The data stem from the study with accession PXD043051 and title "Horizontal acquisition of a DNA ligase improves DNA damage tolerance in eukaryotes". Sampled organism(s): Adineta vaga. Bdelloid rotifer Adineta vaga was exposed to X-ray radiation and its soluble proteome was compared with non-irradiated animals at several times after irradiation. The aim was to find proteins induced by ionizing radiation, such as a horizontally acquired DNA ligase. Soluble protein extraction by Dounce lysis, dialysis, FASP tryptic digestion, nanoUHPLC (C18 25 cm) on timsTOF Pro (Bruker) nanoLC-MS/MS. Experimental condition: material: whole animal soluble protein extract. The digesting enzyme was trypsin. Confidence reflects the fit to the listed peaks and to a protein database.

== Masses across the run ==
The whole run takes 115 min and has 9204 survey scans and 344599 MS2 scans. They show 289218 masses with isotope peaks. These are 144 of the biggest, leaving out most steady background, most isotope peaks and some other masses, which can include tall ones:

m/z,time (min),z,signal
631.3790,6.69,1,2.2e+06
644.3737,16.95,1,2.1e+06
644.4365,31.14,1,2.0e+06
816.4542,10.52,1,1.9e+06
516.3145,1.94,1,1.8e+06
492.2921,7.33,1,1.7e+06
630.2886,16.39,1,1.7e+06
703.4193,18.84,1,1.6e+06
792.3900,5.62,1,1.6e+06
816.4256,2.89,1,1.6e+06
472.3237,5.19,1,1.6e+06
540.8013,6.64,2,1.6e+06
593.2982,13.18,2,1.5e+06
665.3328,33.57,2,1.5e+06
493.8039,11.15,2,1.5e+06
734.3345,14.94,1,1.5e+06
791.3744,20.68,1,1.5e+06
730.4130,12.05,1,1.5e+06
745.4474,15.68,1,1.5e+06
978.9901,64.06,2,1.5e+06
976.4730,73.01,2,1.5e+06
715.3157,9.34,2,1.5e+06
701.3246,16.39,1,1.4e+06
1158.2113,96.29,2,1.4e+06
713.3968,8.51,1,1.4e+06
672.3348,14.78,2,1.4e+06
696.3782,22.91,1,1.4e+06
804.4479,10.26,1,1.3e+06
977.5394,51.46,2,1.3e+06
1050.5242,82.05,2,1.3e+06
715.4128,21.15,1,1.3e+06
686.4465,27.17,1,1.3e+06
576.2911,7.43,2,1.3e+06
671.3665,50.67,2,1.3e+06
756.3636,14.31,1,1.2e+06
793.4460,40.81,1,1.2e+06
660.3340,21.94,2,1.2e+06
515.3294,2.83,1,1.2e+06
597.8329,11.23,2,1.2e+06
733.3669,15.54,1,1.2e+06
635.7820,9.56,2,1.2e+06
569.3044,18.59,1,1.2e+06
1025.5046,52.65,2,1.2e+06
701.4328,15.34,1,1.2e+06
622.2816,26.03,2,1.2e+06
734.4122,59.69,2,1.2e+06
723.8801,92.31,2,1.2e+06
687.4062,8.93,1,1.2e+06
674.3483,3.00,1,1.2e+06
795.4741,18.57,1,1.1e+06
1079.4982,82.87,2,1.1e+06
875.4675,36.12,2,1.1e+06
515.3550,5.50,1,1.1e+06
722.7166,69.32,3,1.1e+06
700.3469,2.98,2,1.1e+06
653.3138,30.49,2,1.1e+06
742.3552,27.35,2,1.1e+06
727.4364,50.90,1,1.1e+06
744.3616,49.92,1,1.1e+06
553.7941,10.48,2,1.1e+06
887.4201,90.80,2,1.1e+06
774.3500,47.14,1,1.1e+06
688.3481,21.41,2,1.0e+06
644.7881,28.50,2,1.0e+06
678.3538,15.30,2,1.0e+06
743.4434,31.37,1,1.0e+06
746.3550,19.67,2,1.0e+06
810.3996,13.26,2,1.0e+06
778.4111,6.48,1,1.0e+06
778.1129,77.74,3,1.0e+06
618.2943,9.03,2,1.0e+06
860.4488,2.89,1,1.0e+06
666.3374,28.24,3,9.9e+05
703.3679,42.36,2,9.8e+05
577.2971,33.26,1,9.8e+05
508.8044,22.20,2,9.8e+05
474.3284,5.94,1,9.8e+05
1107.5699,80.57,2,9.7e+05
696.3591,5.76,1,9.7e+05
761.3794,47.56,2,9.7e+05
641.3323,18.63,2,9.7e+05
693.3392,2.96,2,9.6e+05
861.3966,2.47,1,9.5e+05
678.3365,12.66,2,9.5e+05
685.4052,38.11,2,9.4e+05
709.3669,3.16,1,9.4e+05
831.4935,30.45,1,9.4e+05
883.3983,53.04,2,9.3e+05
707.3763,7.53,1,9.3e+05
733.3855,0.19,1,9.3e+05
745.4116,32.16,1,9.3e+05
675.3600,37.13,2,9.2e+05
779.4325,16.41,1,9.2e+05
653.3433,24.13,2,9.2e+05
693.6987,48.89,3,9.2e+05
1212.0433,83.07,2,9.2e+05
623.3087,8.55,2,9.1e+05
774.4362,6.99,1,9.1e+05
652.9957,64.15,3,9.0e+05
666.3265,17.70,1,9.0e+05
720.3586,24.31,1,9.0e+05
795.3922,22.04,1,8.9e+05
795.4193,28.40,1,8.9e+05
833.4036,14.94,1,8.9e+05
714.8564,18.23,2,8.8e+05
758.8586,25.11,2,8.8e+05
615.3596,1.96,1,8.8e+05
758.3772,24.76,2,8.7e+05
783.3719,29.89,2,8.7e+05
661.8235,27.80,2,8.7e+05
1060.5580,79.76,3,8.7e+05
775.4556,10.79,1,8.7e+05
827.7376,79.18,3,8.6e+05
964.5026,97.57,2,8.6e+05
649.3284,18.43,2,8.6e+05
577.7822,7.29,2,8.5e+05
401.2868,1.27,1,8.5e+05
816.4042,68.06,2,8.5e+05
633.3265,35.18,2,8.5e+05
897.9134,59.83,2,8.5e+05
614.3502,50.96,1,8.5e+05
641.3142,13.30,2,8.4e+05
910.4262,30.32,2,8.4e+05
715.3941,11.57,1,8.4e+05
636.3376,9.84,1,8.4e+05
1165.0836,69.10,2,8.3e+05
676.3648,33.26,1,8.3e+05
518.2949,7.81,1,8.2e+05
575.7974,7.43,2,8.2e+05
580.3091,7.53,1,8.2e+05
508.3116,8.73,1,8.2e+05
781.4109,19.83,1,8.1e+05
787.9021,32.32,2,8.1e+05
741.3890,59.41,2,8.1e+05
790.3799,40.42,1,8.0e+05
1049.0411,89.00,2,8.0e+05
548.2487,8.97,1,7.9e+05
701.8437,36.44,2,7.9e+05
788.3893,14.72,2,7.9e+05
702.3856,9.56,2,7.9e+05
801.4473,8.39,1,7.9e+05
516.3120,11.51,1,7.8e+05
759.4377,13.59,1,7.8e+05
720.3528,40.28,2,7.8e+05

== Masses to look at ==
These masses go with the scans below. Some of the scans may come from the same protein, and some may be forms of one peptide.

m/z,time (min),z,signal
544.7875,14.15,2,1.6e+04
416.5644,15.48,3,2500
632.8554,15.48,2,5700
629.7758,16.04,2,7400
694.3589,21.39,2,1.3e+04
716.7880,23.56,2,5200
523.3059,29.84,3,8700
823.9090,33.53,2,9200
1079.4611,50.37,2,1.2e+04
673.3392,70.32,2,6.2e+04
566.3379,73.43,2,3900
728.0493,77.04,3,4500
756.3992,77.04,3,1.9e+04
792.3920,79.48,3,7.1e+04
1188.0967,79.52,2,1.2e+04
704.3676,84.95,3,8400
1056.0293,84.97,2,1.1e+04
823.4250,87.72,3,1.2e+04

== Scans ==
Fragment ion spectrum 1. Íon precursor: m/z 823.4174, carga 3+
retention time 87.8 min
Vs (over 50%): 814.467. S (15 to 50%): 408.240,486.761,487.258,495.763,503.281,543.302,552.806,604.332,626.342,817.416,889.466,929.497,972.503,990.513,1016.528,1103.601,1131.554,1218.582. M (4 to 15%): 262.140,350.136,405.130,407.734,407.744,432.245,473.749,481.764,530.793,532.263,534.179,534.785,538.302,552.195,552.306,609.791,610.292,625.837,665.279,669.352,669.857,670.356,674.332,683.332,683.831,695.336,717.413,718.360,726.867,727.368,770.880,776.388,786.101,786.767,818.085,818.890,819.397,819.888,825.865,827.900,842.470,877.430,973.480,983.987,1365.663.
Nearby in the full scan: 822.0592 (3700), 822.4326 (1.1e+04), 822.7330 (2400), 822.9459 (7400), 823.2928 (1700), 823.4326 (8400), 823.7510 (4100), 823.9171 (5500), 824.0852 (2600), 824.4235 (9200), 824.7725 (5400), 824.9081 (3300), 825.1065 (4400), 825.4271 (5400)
Peak identities:
262.140 → y2+
432.245 → y4+
503.281 → y5+
604.332 → y6+
717.413 → y7+
814.467 → y8+
407.734 → y8++
929.497 → y9+
1016.528 → y10+
1131.554 → y11+
1218.582 → y12+
609.791 → y12++
1365.663 → y13+
683.332 → y13++
532.263 → b4+
776.388 → b6+
889.466 → b7+
990.513 → b8+
495.763 → b8++
1103.601 → b9+
552.306 → b9++
625.837 → b10++
669.352 → b11++
726.867 → b12++
827.900 → b14++
674.332 → y13-H2O++
972.503 → b8-H2O+
973.480 → b8-NH3+
486.761 → b8-H2O++
543.302 → b9-H2O++
718.360 → b12-NH3++
818.890 → b14-H2O++
817.416 → p-H2O+++
350.136 → FSD internal
610.292 → y12++ isotope
626.342 → b10++ isotope
669.857 → b11++ isotope
670.356 → b11++ 2nd isotope
683.831 → y13++ isotope
727.368 → b12++ isotope
819.397 → b14-H2O++ isotope
Proposed peptides: {"NFNRPFLTLFSDSDPITAGLDK": "firm, 99%"}
From: a variant or close relative of AB hydrolase-1 domain-containing protein (EDS130_LOCUS34787, A0A814EE04, Adineta ricciae)

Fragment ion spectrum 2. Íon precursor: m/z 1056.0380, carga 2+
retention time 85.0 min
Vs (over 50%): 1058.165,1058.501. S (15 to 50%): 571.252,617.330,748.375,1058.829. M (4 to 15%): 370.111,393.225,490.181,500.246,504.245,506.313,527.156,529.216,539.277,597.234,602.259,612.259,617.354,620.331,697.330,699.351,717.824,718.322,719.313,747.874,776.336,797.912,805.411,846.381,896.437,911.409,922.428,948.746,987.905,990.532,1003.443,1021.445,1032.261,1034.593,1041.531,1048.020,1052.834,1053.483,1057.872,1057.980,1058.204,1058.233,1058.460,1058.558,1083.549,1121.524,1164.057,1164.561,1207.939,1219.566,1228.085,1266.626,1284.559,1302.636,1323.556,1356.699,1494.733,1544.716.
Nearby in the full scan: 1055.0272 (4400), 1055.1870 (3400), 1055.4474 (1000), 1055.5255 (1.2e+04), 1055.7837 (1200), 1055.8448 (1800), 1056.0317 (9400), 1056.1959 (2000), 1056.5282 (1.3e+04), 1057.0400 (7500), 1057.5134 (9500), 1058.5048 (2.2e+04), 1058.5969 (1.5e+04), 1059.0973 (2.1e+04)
Peak identities:
699.351 → y11++
1494.733 → y12+
747.874 → y12++
504.245 → b4+
617.330 → b5+
990.532 → b8+
Proposed peptides: {"FDLQLPLYGPYHIDYTR": "good, 90%"}
From: BING4 C-terminal domain-containing protein (EDS130_LOCUS423, A0A813MDS7, Adineta ricciae)

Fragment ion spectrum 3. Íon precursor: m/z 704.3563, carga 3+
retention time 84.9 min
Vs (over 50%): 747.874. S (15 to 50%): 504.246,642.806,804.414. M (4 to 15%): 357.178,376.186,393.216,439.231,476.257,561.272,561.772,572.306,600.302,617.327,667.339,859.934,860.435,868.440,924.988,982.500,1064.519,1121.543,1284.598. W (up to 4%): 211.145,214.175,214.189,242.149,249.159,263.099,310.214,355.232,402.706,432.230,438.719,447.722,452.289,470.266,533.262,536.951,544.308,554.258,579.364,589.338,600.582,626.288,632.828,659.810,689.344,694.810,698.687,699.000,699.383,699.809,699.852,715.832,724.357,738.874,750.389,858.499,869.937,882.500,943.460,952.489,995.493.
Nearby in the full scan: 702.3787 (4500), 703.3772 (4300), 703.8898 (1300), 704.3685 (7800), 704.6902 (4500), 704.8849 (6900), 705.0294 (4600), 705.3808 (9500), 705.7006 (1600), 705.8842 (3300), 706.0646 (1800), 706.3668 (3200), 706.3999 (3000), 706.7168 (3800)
The same neutral mass as scan 2, in a different charge state and at about the same time. Recurring here: that scan's b4+, b5+ and y12++.
Peak identities:
439.231 → y3+
554.258 → y4+
667.339 → y5+
804.414 → y6+
402.706 → y6++
1064.519 → y8+
1121.543 → y9+
561.272 → y9++
1284.598 → y10+
642.806 → y10++
747.874 → y12++
868.440 → y14++
924.988 → y15++
982.500 → y16++
263.099 → b2+
376.186 → b3+
504.246 → b4+
617.327 → b5+
738.874 → y12-H2O++
859.934 → y14-NH3++
600.302 → b5-NH3+
589.338 → a5+
698.687 → p-NH3+++
211.145 → LP internal
242.149 → LQ internal
355.232 → LQL internal
357.178 → DLQ internal
452.289 → LQLP internal
561.772 → y9++ isotope
860.435 → y14-NH3++ isotope
Proposed peptides: {"FDLQLPLYGPYHIDYTR": "firm, 99%"}
From: BING4 C-terminal domain-containing protein (EDS130_LOCUS423, A0A813MDS7, Adineta ricciae)

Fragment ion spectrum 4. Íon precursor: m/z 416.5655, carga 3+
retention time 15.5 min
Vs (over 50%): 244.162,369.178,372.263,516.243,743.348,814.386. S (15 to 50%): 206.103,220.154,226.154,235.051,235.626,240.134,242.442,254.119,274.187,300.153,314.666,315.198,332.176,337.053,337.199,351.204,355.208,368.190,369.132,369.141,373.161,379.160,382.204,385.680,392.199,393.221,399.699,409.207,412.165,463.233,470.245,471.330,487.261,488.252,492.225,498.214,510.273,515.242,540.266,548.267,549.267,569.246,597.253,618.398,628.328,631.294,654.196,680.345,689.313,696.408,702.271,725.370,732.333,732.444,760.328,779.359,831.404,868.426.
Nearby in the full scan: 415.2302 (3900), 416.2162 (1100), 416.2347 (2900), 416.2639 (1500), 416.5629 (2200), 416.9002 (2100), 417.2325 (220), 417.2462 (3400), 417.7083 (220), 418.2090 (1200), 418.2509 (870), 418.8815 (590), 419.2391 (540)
Peak identities:
244.162 → y2+
372.263 → y3+
471.330 → y4+
618.398 → y5+
732.444 → y6+
240.134 → b2+
369.178 → b3+
516.243 → b4+
226.154 → y2-H2O+
760.328 → b6-NH3+
488.252 → a4+
Proposed peptides: {"[Gln->pyro-Glu]-QKEFNFVKPK": "firm, 99%"}
From: BING4 C-terminal domain-containing protein (EDS130_LOCUS423, A0A813MDS7, Adineta ricciae)

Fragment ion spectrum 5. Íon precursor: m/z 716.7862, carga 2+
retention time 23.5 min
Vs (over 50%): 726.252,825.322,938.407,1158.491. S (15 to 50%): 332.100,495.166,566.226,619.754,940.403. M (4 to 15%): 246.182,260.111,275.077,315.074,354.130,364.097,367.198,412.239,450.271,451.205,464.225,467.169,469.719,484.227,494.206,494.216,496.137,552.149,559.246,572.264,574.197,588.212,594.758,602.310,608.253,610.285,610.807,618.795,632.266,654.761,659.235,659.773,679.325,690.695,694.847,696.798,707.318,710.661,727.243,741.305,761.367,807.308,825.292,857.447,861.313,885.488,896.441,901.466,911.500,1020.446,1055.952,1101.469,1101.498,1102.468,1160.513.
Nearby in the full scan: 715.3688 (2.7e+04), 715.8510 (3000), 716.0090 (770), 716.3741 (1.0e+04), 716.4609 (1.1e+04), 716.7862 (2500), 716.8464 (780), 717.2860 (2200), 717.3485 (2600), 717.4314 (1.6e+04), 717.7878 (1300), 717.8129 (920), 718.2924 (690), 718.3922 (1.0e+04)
Peak identities:
451.205 → y4+
566.226 → y5+
726.252 → y6+
825.322 → y7+
938.407 → y8+
1101.469 → y9+
1158.491 → y10+
659.773 → y11++
275.077 → b2+
332.100 → b3+
495.166 → b4+
608.253 → b5+
707.318 → b6+
807.308 → y7-H2O+
315.074 → b3-NH3+
467.169 → a4+
679.325 → a6+
494.206 → C[Carbamidomethyl]GYI internal
Proposed peptides: {"NC[Carbamidomethyl]GYIVC[Carbamidomethyl]DGC[Carbamidomethyl]SK": "firm, 99%"}
From: Uncharacterized protein (EDS130_LOCUS6274, A0A813UMF2, Adineta ricciae)

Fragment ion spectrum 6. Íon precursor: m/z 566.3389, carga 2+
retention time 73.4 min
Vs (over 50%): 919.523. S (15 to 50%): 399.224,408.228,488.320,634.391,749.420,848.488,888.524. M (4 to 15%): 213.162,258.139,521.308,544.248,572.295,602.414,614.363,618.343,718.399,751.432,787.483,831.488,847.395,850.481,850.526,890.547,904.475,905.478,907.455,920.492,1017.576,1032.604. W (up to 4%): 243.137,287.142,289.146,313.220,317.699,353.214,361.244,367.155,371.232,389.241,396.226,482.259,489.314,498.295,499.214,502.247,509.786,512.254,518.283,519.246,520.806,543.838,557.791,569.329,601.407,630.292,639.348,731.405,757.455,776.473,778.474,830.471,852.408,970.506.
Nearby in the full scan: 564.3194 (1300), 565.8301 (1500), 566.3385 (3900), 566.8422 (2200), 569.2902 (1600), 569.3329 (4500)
Peak identities:
408.228 → y4+
521.308 → y5+
634.391 → y6+
317.699 → y6++
749.420 → y7+
848.488 → y8+
919.523 → y9+
1032.604 → y10+
213.162 → b2+
498.295 → b5+
731.405 → y7-H2O+
830.471 → y8-H2O+
399.224 → IAVD internal
Proposed peptides: {"VIAVDLIGFGK": "good, 90%"}
From: AB hydrolase-1 domain-containing protein (EDS130_LOCUS34787, A0A814EE04, Adineta ricciae)

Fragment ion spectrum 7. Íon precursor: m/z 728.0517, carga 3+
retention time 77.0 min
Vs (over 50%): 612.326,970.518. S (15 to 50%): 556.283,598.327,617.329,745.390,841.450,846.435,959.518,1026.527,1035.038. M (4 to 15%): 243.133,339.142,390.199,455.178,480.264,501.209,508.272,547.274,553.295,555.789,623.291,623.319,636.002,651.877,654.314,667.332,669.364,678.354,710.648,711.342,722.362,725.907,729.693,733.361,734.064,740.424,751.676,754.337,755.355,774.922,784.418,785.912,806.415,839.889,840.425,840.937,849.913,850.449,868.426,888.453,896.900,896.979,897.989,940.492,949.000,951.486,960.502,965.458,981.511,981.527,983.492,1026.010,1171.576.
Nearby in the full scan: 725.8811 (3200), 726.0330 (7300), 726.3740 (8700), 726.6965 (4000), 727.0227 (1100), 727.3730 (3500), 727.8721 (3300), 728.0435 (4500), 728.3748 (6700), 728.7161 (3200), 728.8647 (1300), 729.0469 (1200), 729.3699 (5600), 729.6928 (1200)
Peak identities:
745.390 → y6+
846.435 → y7+
959.518 → y8+
480.264 → y8++
725.907 → y12++
840.425 → y14++
896.979 → y15++
598.327 → y15+++
970.518 → y16++
1035.038 → y17++
243.133 → b2+
390.199 → b3+
617.329 → b5+
555.789 → b9++
612.326 → b10++
840.937 → b14++
1026.527 → y17-NH3++
965.458 → b8-NH3+
547.274 → b9-NH3++
Proposed peptides: {"IEFLNDHIQLLTQDLQNK": "firm, 99%"}
From: Rab-GAP TBC domain-containing protein (XAT740_LOCUS13481, A0A814H9X0, Adineta ricciae)

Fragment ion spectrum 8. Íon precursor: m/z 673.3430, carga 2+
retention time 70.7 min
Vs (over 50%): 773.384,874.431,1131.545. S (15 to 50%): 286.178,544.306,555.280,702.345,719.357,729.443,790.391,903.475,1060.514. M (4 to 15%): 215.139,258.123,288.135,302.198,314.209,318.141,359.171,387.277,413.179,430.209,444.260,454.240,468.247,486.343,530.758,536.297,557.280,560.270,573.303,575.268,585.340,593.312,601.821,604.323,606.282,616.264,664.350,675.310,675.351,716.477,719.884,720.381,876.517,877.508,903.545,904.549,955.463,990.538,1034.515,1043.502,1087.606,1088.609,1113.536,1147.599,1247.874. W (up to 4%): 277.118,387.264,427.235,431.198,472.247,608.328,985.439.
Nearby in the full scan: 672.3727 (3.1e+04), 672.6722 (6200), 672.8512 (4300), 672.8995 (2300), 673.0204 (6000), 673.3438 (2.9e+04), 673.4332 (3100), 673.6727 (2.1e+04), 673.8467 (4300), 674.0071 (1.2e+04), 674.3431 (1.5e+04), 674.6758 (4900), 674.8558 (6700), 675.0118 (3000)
Peak identities: no ion series assigned
Proposed peptides: not identified

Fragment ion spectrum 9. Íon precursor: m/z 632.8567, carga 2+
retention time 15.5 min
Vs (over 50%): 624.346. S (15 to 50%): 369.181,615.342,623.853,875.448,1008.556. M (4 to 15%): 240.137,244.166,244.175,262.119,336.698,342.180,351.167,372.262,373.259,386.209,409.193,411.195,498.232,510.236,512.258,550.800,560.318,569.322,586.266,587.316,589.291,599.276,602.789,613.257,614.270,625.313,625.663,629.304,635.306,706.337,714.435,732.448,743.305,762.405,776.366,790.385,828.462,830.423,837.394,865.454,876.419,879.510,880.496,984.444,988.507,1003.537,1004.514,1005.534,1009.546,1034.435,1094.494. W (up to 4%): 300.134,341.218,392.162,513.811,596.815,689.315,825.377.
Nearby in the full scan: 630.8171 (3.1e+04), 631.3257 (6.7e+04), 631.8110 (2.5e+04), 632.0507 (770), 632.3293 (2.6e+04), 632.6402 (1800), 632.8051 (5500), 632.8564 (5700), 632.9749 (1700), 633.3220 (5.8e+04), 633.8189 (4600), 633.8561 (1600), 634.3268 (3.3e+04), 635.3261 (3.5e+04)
Compared with scan 4, this peptide measures about 17.02 Da heavier. Recurring here: scan 4's y2+, y3+ and y6+. Shifted by that mass: scan 4's b3+ to 386.209.
Peak identities:
244.166 → y2+
372.262 → y3+
732.448 → y6+
879.510 → y7+
1008.556 → y8+
386.209 → b3+
560.318 → y9-NH3++
240.137 → b2-NH3+
369.181 → b3-NH3+
629.304 → b5-H2O+
776.366 → b6-H2O+
875.448 → b7-H2O+
876.419 → b7-NH3+
1003.537 → b8-H2O+
1004.514 → b8-NH3+
550.800 → b9-H2O++
623.853 → p-H2O++
624.346 → p-NH3++
262.119 → FN internal
Proposed peptides: {"QKEFNFVKPK": "firm, 99%"}
From: BING4 C-terminal domain-containing protein (EDS130_LOCUS423, A0A813MDS7, Adineta ricciae)

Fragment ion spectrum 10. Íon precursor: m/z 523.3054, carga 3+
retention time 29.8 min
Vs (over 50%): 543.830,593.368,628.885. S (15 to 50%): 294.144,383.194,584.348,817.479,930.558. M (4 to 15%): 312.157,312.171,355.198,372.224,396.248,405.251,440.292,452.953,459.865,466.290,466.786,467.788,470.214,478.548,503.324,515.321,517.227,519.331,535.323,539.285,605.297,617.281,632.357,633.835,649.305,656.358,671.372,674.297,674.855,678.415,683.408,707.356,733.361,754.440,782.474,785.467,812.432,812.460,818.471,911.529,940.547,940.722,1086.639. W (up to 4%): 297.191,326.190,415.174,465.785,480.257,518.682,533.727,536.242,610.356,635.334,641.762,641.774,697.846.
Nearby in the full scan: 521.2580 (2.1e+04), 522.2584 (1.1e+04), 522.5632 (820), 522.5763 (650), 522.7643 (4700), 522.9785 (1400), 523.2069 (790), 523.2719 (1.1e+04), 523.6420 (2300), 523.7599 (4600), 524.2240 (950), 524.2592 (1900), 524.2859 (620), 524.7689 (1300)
Peak identities: no ion series assigned
Proposed peptides: unassigned

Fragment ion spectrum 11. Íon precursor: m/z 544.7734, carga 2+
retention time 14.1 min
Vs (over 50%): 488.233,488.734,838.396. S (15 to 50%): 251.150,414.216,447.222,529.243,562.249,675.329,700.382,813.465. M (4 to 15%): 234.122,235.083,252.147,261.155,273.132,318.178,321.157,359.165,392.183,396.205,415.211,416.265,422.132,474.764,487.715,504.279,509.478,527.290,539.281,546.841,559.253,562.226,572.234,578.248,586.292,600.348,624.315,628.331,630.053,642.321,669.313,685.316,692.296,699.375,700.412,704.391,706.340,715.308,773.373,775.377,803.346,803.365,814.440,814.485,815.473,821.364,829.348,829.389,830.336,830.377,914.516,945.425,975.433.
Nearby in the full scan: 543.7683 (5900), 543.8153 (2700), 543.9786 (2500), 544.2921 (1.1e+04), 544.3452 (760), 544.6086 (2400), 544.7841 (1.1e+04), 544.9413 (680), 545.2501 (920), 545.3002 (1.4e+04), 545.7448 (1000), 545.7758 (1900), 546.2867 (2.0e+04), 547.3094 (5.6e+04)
Peak identities:
261.155 → y2+
318.178 → y3+
447.222 → y4+
562.249 → y5+
675.329 → y6+
838.396 → y7+
488.233 → y8++
251.150 → b2+
414.216 → b3+
527.290 → b4+
642.321 → b5+
821.364 → y7-NH3+
396.205 → b3-H2O+
624.315 → b5-H2O+
392.183 → YLD internal
529.243 → HYLD internal
488.734 → y8++ isotope
Proposed peptides: {"LHYLDEGNK": "firm, 99%"}
From: AB hydrolase-1 domain-containing protein (EDS130_LOCUS34787, A0A814EE04, Adineta ricciae)

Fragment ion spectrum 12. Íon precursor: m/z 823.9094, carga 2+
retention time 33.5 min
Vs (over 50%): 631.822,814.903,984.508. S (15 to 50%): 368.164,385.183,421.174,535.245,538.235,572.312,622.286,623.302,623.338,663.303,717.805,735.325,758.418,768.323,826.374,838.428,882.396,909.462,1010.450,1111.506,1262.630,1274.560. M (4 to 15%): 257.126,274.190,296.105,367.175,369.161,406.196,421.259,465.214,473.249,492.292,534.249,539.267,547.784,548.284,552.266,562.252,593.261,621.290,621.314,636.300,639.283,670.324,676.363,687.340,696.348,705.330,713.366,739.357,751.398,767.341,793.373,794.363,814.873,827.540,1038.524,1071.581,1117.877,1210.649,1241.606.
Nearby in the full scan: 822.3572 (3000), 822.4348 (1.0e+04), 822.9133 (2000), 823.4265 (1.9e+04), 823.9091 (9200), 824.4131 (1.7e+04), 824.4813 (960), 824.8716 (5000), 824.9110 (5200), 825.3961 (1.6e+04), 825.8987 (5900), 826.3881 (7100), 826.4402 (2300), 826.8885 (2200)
Peak identities:
274.190 → y2+
421.259 → y3+
492.292 → y4+
623.338 → y5+
751.398 → y6+
838.428 → y7+
909.462 → y8+
1262.630 → y11+
631.822 → y11++
257.126 → b2+
385.183 → b3+
623.302 → y11-NH3++
687.340 → y12-NH3++
367.175 → b3-H2O+
465.214 → b4-NH3+
593.261 → b5-NH3+
814.903 → p-H2O++
Proposed peptides: {"QQQPQQASQMAFVR": "fair, 75%"}

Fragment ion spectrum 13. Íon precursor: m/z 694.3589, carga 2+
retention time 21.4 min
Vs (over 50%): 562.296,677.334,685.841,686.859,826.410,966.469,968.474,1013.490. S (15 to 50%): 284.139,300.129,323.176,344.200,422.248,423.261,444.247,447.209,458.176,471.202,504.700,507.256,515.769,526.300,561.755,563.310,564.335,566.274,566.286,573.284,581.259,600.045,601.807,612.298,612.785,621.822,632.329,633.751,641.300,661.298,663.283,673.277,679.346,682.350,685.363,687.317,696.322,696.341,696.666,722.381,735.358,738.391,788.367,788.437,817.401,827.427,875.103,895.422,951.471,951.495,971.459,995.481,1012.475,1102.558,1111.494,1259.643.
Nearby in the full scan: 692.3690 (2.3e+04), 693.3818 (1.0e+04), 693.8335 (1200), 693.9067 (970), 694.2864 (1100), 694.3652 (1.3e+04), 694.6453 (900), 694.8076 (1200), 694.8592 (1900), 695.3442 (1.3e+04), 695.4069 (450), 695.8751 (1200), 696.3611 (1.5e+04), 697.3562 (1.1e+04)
Peak identities:
562.296 → y4+
677.334 → y5+
895.422 → y7+
966.469 → y8+
601.807 → y10++
323.176 → b3+
422.248 → b4+
564.335 → b6+
826.410 → b8+
995.481 → b9-NH3+
612.298 → b11-H2O++
612.785 → b11-NH3++
685.363 → p-H2O++
685.841 → p-NH3++
Proposed peptides: {"KGHVAAFDWQTK": "firm, 99%"}
From: BING4 C-terminal domain-containing protein (EDS130_LOCUS423, A0A813MDS7, Adineta ricciae)

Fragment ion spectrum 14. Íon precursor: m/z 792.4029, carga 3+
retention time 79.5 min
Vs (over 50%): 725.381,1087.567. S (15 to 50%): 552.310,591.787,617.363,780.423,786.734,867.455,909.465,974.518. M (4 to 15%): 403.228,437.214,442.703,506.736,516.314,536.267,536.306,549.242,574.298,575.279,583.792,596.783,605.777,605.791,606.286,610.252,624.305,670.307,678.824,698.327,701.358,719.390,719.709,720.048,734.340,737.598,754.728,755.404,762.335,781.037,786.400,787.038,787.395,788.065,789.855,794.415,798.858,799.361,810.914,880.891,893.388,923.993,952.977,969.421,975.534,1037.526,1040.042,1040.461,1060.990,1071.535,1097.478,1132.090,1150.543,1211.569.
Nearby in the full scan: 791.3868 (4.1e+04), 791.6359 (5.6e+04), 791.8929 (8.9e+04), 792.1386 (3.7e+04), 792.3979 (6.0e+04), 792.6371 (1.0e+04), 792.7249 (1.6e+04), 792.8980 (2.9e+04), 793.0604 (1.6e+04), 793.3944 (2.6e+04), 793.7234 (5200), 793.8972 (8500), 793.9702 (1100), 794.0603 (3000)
Peak identities:
701.358 → y5+
1071.535 → y8+
536.267 → y8++
810.914 → y13++
867.455 → y14++
923.993 → y15++
974.518 → y16++
1087.567 → y18++
725.381 → y18+++
755.404 → b7+
591.787 → y9-H2O++
624.305 → b6-H2O+
786.400 → p-H2O+++
786.734 → p-NH3+++
437.214 → LHGE internal
Proposed peptides: {"NSPETILLLHGEPSWSYLYR": "good, 90%"}
From: AB hydrolase-1 domain-containing protein (EDS130_LOCUS34787, A0A814EE04, Adineta ricciae)

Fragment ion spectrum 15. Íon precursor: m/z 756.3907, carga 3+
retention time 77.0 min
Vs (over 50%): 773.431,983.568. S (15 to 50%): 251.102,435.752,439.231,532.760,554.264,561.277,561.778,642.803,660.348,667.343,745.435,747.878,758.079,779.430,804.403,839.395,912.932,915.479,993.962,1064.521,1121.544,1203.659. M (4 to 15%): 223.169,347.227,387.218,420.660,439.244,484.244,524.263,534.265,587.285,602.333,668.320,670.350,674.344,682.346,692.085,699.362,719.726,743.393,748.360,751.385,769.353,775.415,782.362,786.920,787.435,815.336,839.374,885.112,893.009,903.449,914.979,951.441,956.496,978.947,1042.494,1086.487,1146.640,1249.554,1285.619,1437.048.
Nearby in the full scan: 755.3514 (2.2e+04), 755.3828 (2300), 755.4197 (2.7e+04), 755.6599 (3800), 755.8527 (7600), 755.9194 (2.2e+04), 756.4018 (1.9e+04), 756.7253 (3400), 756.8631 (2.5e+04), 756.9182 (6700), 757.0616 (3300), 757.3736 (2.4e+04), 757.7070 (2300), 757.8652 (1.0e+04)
Against scan 2, this peptide measures about 156.09 Da heavier. The peaks in common include scan 2's y11++ and y12++. Moved by the same mass: that scan's b4+ to 660.348 (b5+ here), b5+ to 773.431 (b6+ here), b8+ to 1146.640 (b9+ here).
Peak identities:
439.231 → y3+
554.264 → y4+
667.343 → y5+
804.403 → y6+
484.244 → y7++
1064.521 → y8+
532.760 → y8++
1121.544 → y9+
561.277 → y9++
642.803 → y10++
699.362 → y11++
747.878 → y12++
660.348 → b5+
773.431 → b6+
387.218 → b6++
435.752 → b7++
983.568 → b8+
1146.640 → b9+
1203.659 → b10+
602.333 → b10++
914.979 → b15++
745.435 → a6+
561.778 → y9++ isotope
915.479 → b15++ isotope
Proposed peptides: {"RFDLQLPLYGPYHIDYTR": "firm, 99%"}
From: BING4 C-terminal domain-containing protein (EDS130_LOCUS423, A0A813MDS7, Adineta ricciae)

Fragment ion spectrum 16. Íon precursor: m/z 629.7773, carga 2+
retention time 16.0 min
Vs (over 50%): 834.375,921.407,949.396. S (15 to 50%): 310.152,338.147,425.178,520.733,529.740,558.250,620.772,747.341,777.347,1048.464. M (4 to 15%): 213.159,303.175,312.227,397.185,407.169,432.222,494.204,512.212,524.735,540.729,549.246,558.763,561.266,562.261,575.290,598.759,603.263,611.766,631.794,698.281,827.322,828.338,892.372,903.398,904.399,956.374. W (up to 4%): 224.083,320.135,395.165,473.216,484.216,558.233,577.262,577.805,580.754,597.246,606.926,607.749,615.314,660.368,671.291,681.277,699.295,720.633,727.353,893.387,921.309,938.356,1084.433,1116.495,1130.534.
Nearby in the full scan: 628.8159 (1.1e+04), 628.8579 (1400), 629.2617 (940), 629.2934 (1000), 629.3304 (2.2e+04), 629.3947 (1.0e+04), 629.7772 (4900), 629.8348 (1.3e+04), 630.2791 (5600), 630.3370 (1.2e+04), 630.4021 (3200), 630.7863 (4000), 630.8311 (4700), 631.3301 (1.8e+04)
Peak identities:
303.175 → y2+
432.222 → y3+
561.266 → y4+
747.341 → y5+
834.375 → y6+
921.407 → y7+
529.740 → y8++
558.250 → y9++
338.147 → b3+
425.178 → b4+
512.212 → b5+
698.281 → b6+
827.322 → b7+
956.374 → b8+
1084.433 → b9+
903.398 → y7-H2O+
520.733 → y8-H2O++
549.246 → y9-H2O++
320.135 → b3-H2O+
407.169 → b4-H2O+
494.204 → b5-H2O+
938.356 → b8-H2O+
310.152 → a3+
397.185 → a4+
484.216 → a5+
620.772 → p-H2O++
Proposed peptides: {"[Acetyl]-TGHSSWEEQR": "firm, 99%"}
From: NADH dehydrogenase [ubiquinone] 1 beta subcomplex subunit 6 (EDS130_LOCUS28896, A0A814CHP5, Adineta ricciae)

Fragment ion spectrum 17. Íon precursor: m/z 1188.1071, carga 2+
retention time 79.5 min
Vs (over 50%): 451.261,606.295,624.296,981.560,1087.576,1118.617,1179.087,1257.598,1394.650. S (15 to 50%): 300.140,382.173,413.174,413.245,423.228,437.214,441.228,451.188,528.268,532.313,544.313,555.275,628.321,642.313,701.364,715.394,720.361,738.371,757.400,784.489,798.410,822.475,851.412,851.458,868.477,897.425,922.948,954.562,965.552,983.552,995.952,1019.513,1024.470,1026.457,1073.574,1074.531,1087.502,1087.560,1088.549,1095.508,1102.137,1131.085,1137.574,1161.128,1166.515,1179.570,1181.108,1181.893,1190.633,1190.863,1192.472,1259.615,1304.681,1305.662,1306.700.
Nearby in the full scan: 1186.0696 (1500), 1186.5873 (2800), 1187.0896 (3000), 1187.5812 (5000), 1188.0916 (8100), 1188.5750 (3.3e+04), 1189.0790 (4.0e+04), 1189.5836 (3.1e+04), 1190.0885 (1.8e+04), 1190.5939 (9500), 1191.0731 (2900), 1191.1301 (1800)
Peak identities:
451.261 → y3+
701.364 → y5+
1257.598 → y10+
1394.650 → y11+
1087.560 → y18++
1131.085 → y19++
642.313 → b6+
868.477 → b8+
981.560 → b9+
1118.617 → b10+
1304.681 → b12+
1019.513 → b18++
624.296 → b6-H2O+
738.371 → b7-NH3+
851.458 → b8-NH3+
1179.087 → p-H2O++
1179.570 → p-NH3++
437.214 → LHGE internal
Proposed peptides: {"NSPETILLLHGEPSWSYLYR": "firm, 99%"}
From: AB hydrolase-1 domain-containing protein (EDS130_LOCUS34787, A0A814EE04, Adineta ricciae)

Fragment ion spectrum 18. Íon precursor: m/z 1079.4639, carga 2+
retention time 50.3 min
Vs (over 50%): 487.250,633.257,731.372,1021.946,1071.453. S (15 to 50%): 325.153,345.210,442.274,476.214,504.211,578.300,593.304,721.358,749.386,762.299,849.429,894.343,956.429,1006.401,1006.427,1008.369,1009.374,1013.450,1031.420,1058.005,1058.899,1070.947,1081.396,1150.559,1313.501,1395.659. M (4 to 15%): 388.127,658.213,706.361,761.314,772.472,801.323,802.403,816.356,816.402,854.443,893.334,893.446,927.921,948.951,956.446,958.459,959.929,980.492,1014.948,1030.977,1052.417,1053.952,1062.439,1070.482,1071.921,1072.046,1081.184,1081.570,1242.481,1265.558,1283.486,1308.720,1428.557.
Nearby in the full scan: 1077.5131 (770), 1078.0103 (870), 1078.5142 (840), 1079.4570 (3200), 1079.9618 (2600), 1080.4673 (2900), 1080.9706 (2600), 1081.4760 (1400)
Peak identities:
487.250 → y4+
731.372 → y6+
802.403 → y7+
1150.559 → y10+
1265.558 → y11+
1021.946 → y17++
893.334 → b7+
1008.369 → b8+
1242.481 → b10+
1006.401 → b17++
1013.450 → y17-NH3++
1070.947 → p-NH3++
1071.453 → p-NH3++ isotope
Proposed peptides: {"DM[Oxidation]KPEEM[Oxidation]DAYNAPFPNEK": "tentative, 60%", "DM[Oxidation]KP[Oxidation]EEMDAYNAPFPNEK": "speculative, 10%"}
From: AB hydrolase-1 domain-containing protein (EDS130_LOCUS34787, A0A814EE04, Adineta ricciae), if the peptide is right

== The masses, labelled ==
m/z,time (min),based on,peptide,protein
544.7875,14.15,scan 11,LHYLDEGNK,AB hydrolase-1 domain-containing protein (A0A814EE04)
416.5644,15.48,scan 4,[Gln->pyro-Glu]-QKEFNFVKPK,BING4 C-terminal domain-containing protein (A0A813MDS7)
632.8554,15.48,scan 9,QKEFNFVKPK,BING4 C-terminal domain-containing protein (A0A813MDS7)
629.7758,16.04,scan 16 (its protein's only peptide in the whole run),[Acetyl]-TGHSSWEEQR,NADH dehydrogenase [ubiquinone] 1 beta subcomplex subunit 6 (A0A814CHP5) (rests on one peptide)
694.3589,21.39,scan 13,KGHVAAFDWQTK,BING4 C-terminal domain-containing protein (A0A813MDS7)
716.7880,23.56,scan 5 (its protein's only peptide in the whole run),NC[Carbamidomethyl]GYIVC[Carbamidomethyl]DGC[Carbamidomethyl]SK,Uncharacterized protein (A0A813UMF2) (rests on one peptide)
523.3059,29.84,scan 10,unassigned,-
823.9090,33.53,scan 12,QQQPQQASQMAFVR (uncertain),-
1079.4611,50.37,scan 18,DM[Oxidation]KPEEM[Oxidation]DAYNAPFPNEK (uncertain),"AB hydrolase-1 domain-containing protein (A0A814EE04), if the peptide is right"
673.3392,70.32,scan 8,unassigned,-
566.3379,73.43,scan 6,VIAVDLIGFGK,AB hydrolase-1 domain-containing protein (A0A814EE04)
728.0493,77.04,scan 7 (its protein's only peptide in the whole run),IEFLNDHIQLLTQDLQNK,Rab-GAP TBC domain-containing protein (A0A814H9X0) (rests on one peptide)
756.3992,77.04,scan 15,RFDLQLPLYGPYHIDYTR,BING4 C-terminal domain-containing protein (A0A813MDS7)
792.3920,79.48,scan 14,NSPETILLLHGEPSWSYLYR,AB hydrolase-1 domain-containing protein (A0A814EE04)
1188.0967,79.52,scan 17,NSPETILLLHGEPSWSYLYR,AB hydrolase-1 domain-containing protein (A0A814EE04)
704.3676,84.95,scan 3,FDLQLPLYGPYHIDYTR,BING4 C-terminal domain-containing protein (A0A813MDS7)
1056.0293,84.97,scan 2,FDLQLPLYGPYHIDYTR,BING4 C-terminal domain-containing protein (A0A813MDS7)
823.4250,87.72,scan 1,NFNRPFLTLFSDSDPITAGLDK,a variant or close relative of AB hydrolase-1 domain-containing protein (A0A814EE04)

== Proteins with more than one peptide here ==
- Scans 1, 6, 11, 14 and 17: 4 peptides of AB hydrolase-1 domain-containing protein (EDS130_LOCUS34787, A0A814EE04, Adineta ricciae) or of its close relatives. Scan 18 may belong here too.
- Scans 2, 3, 4, 9, 13 and 15: 4 peptides of BING4 C-terminal domain-containing protein (EDS130_LOCUS423, A0A813MDS7, Adineta ricciae). These scans cover residues 70-87, 98-109 and 428-437 of its 481 residues.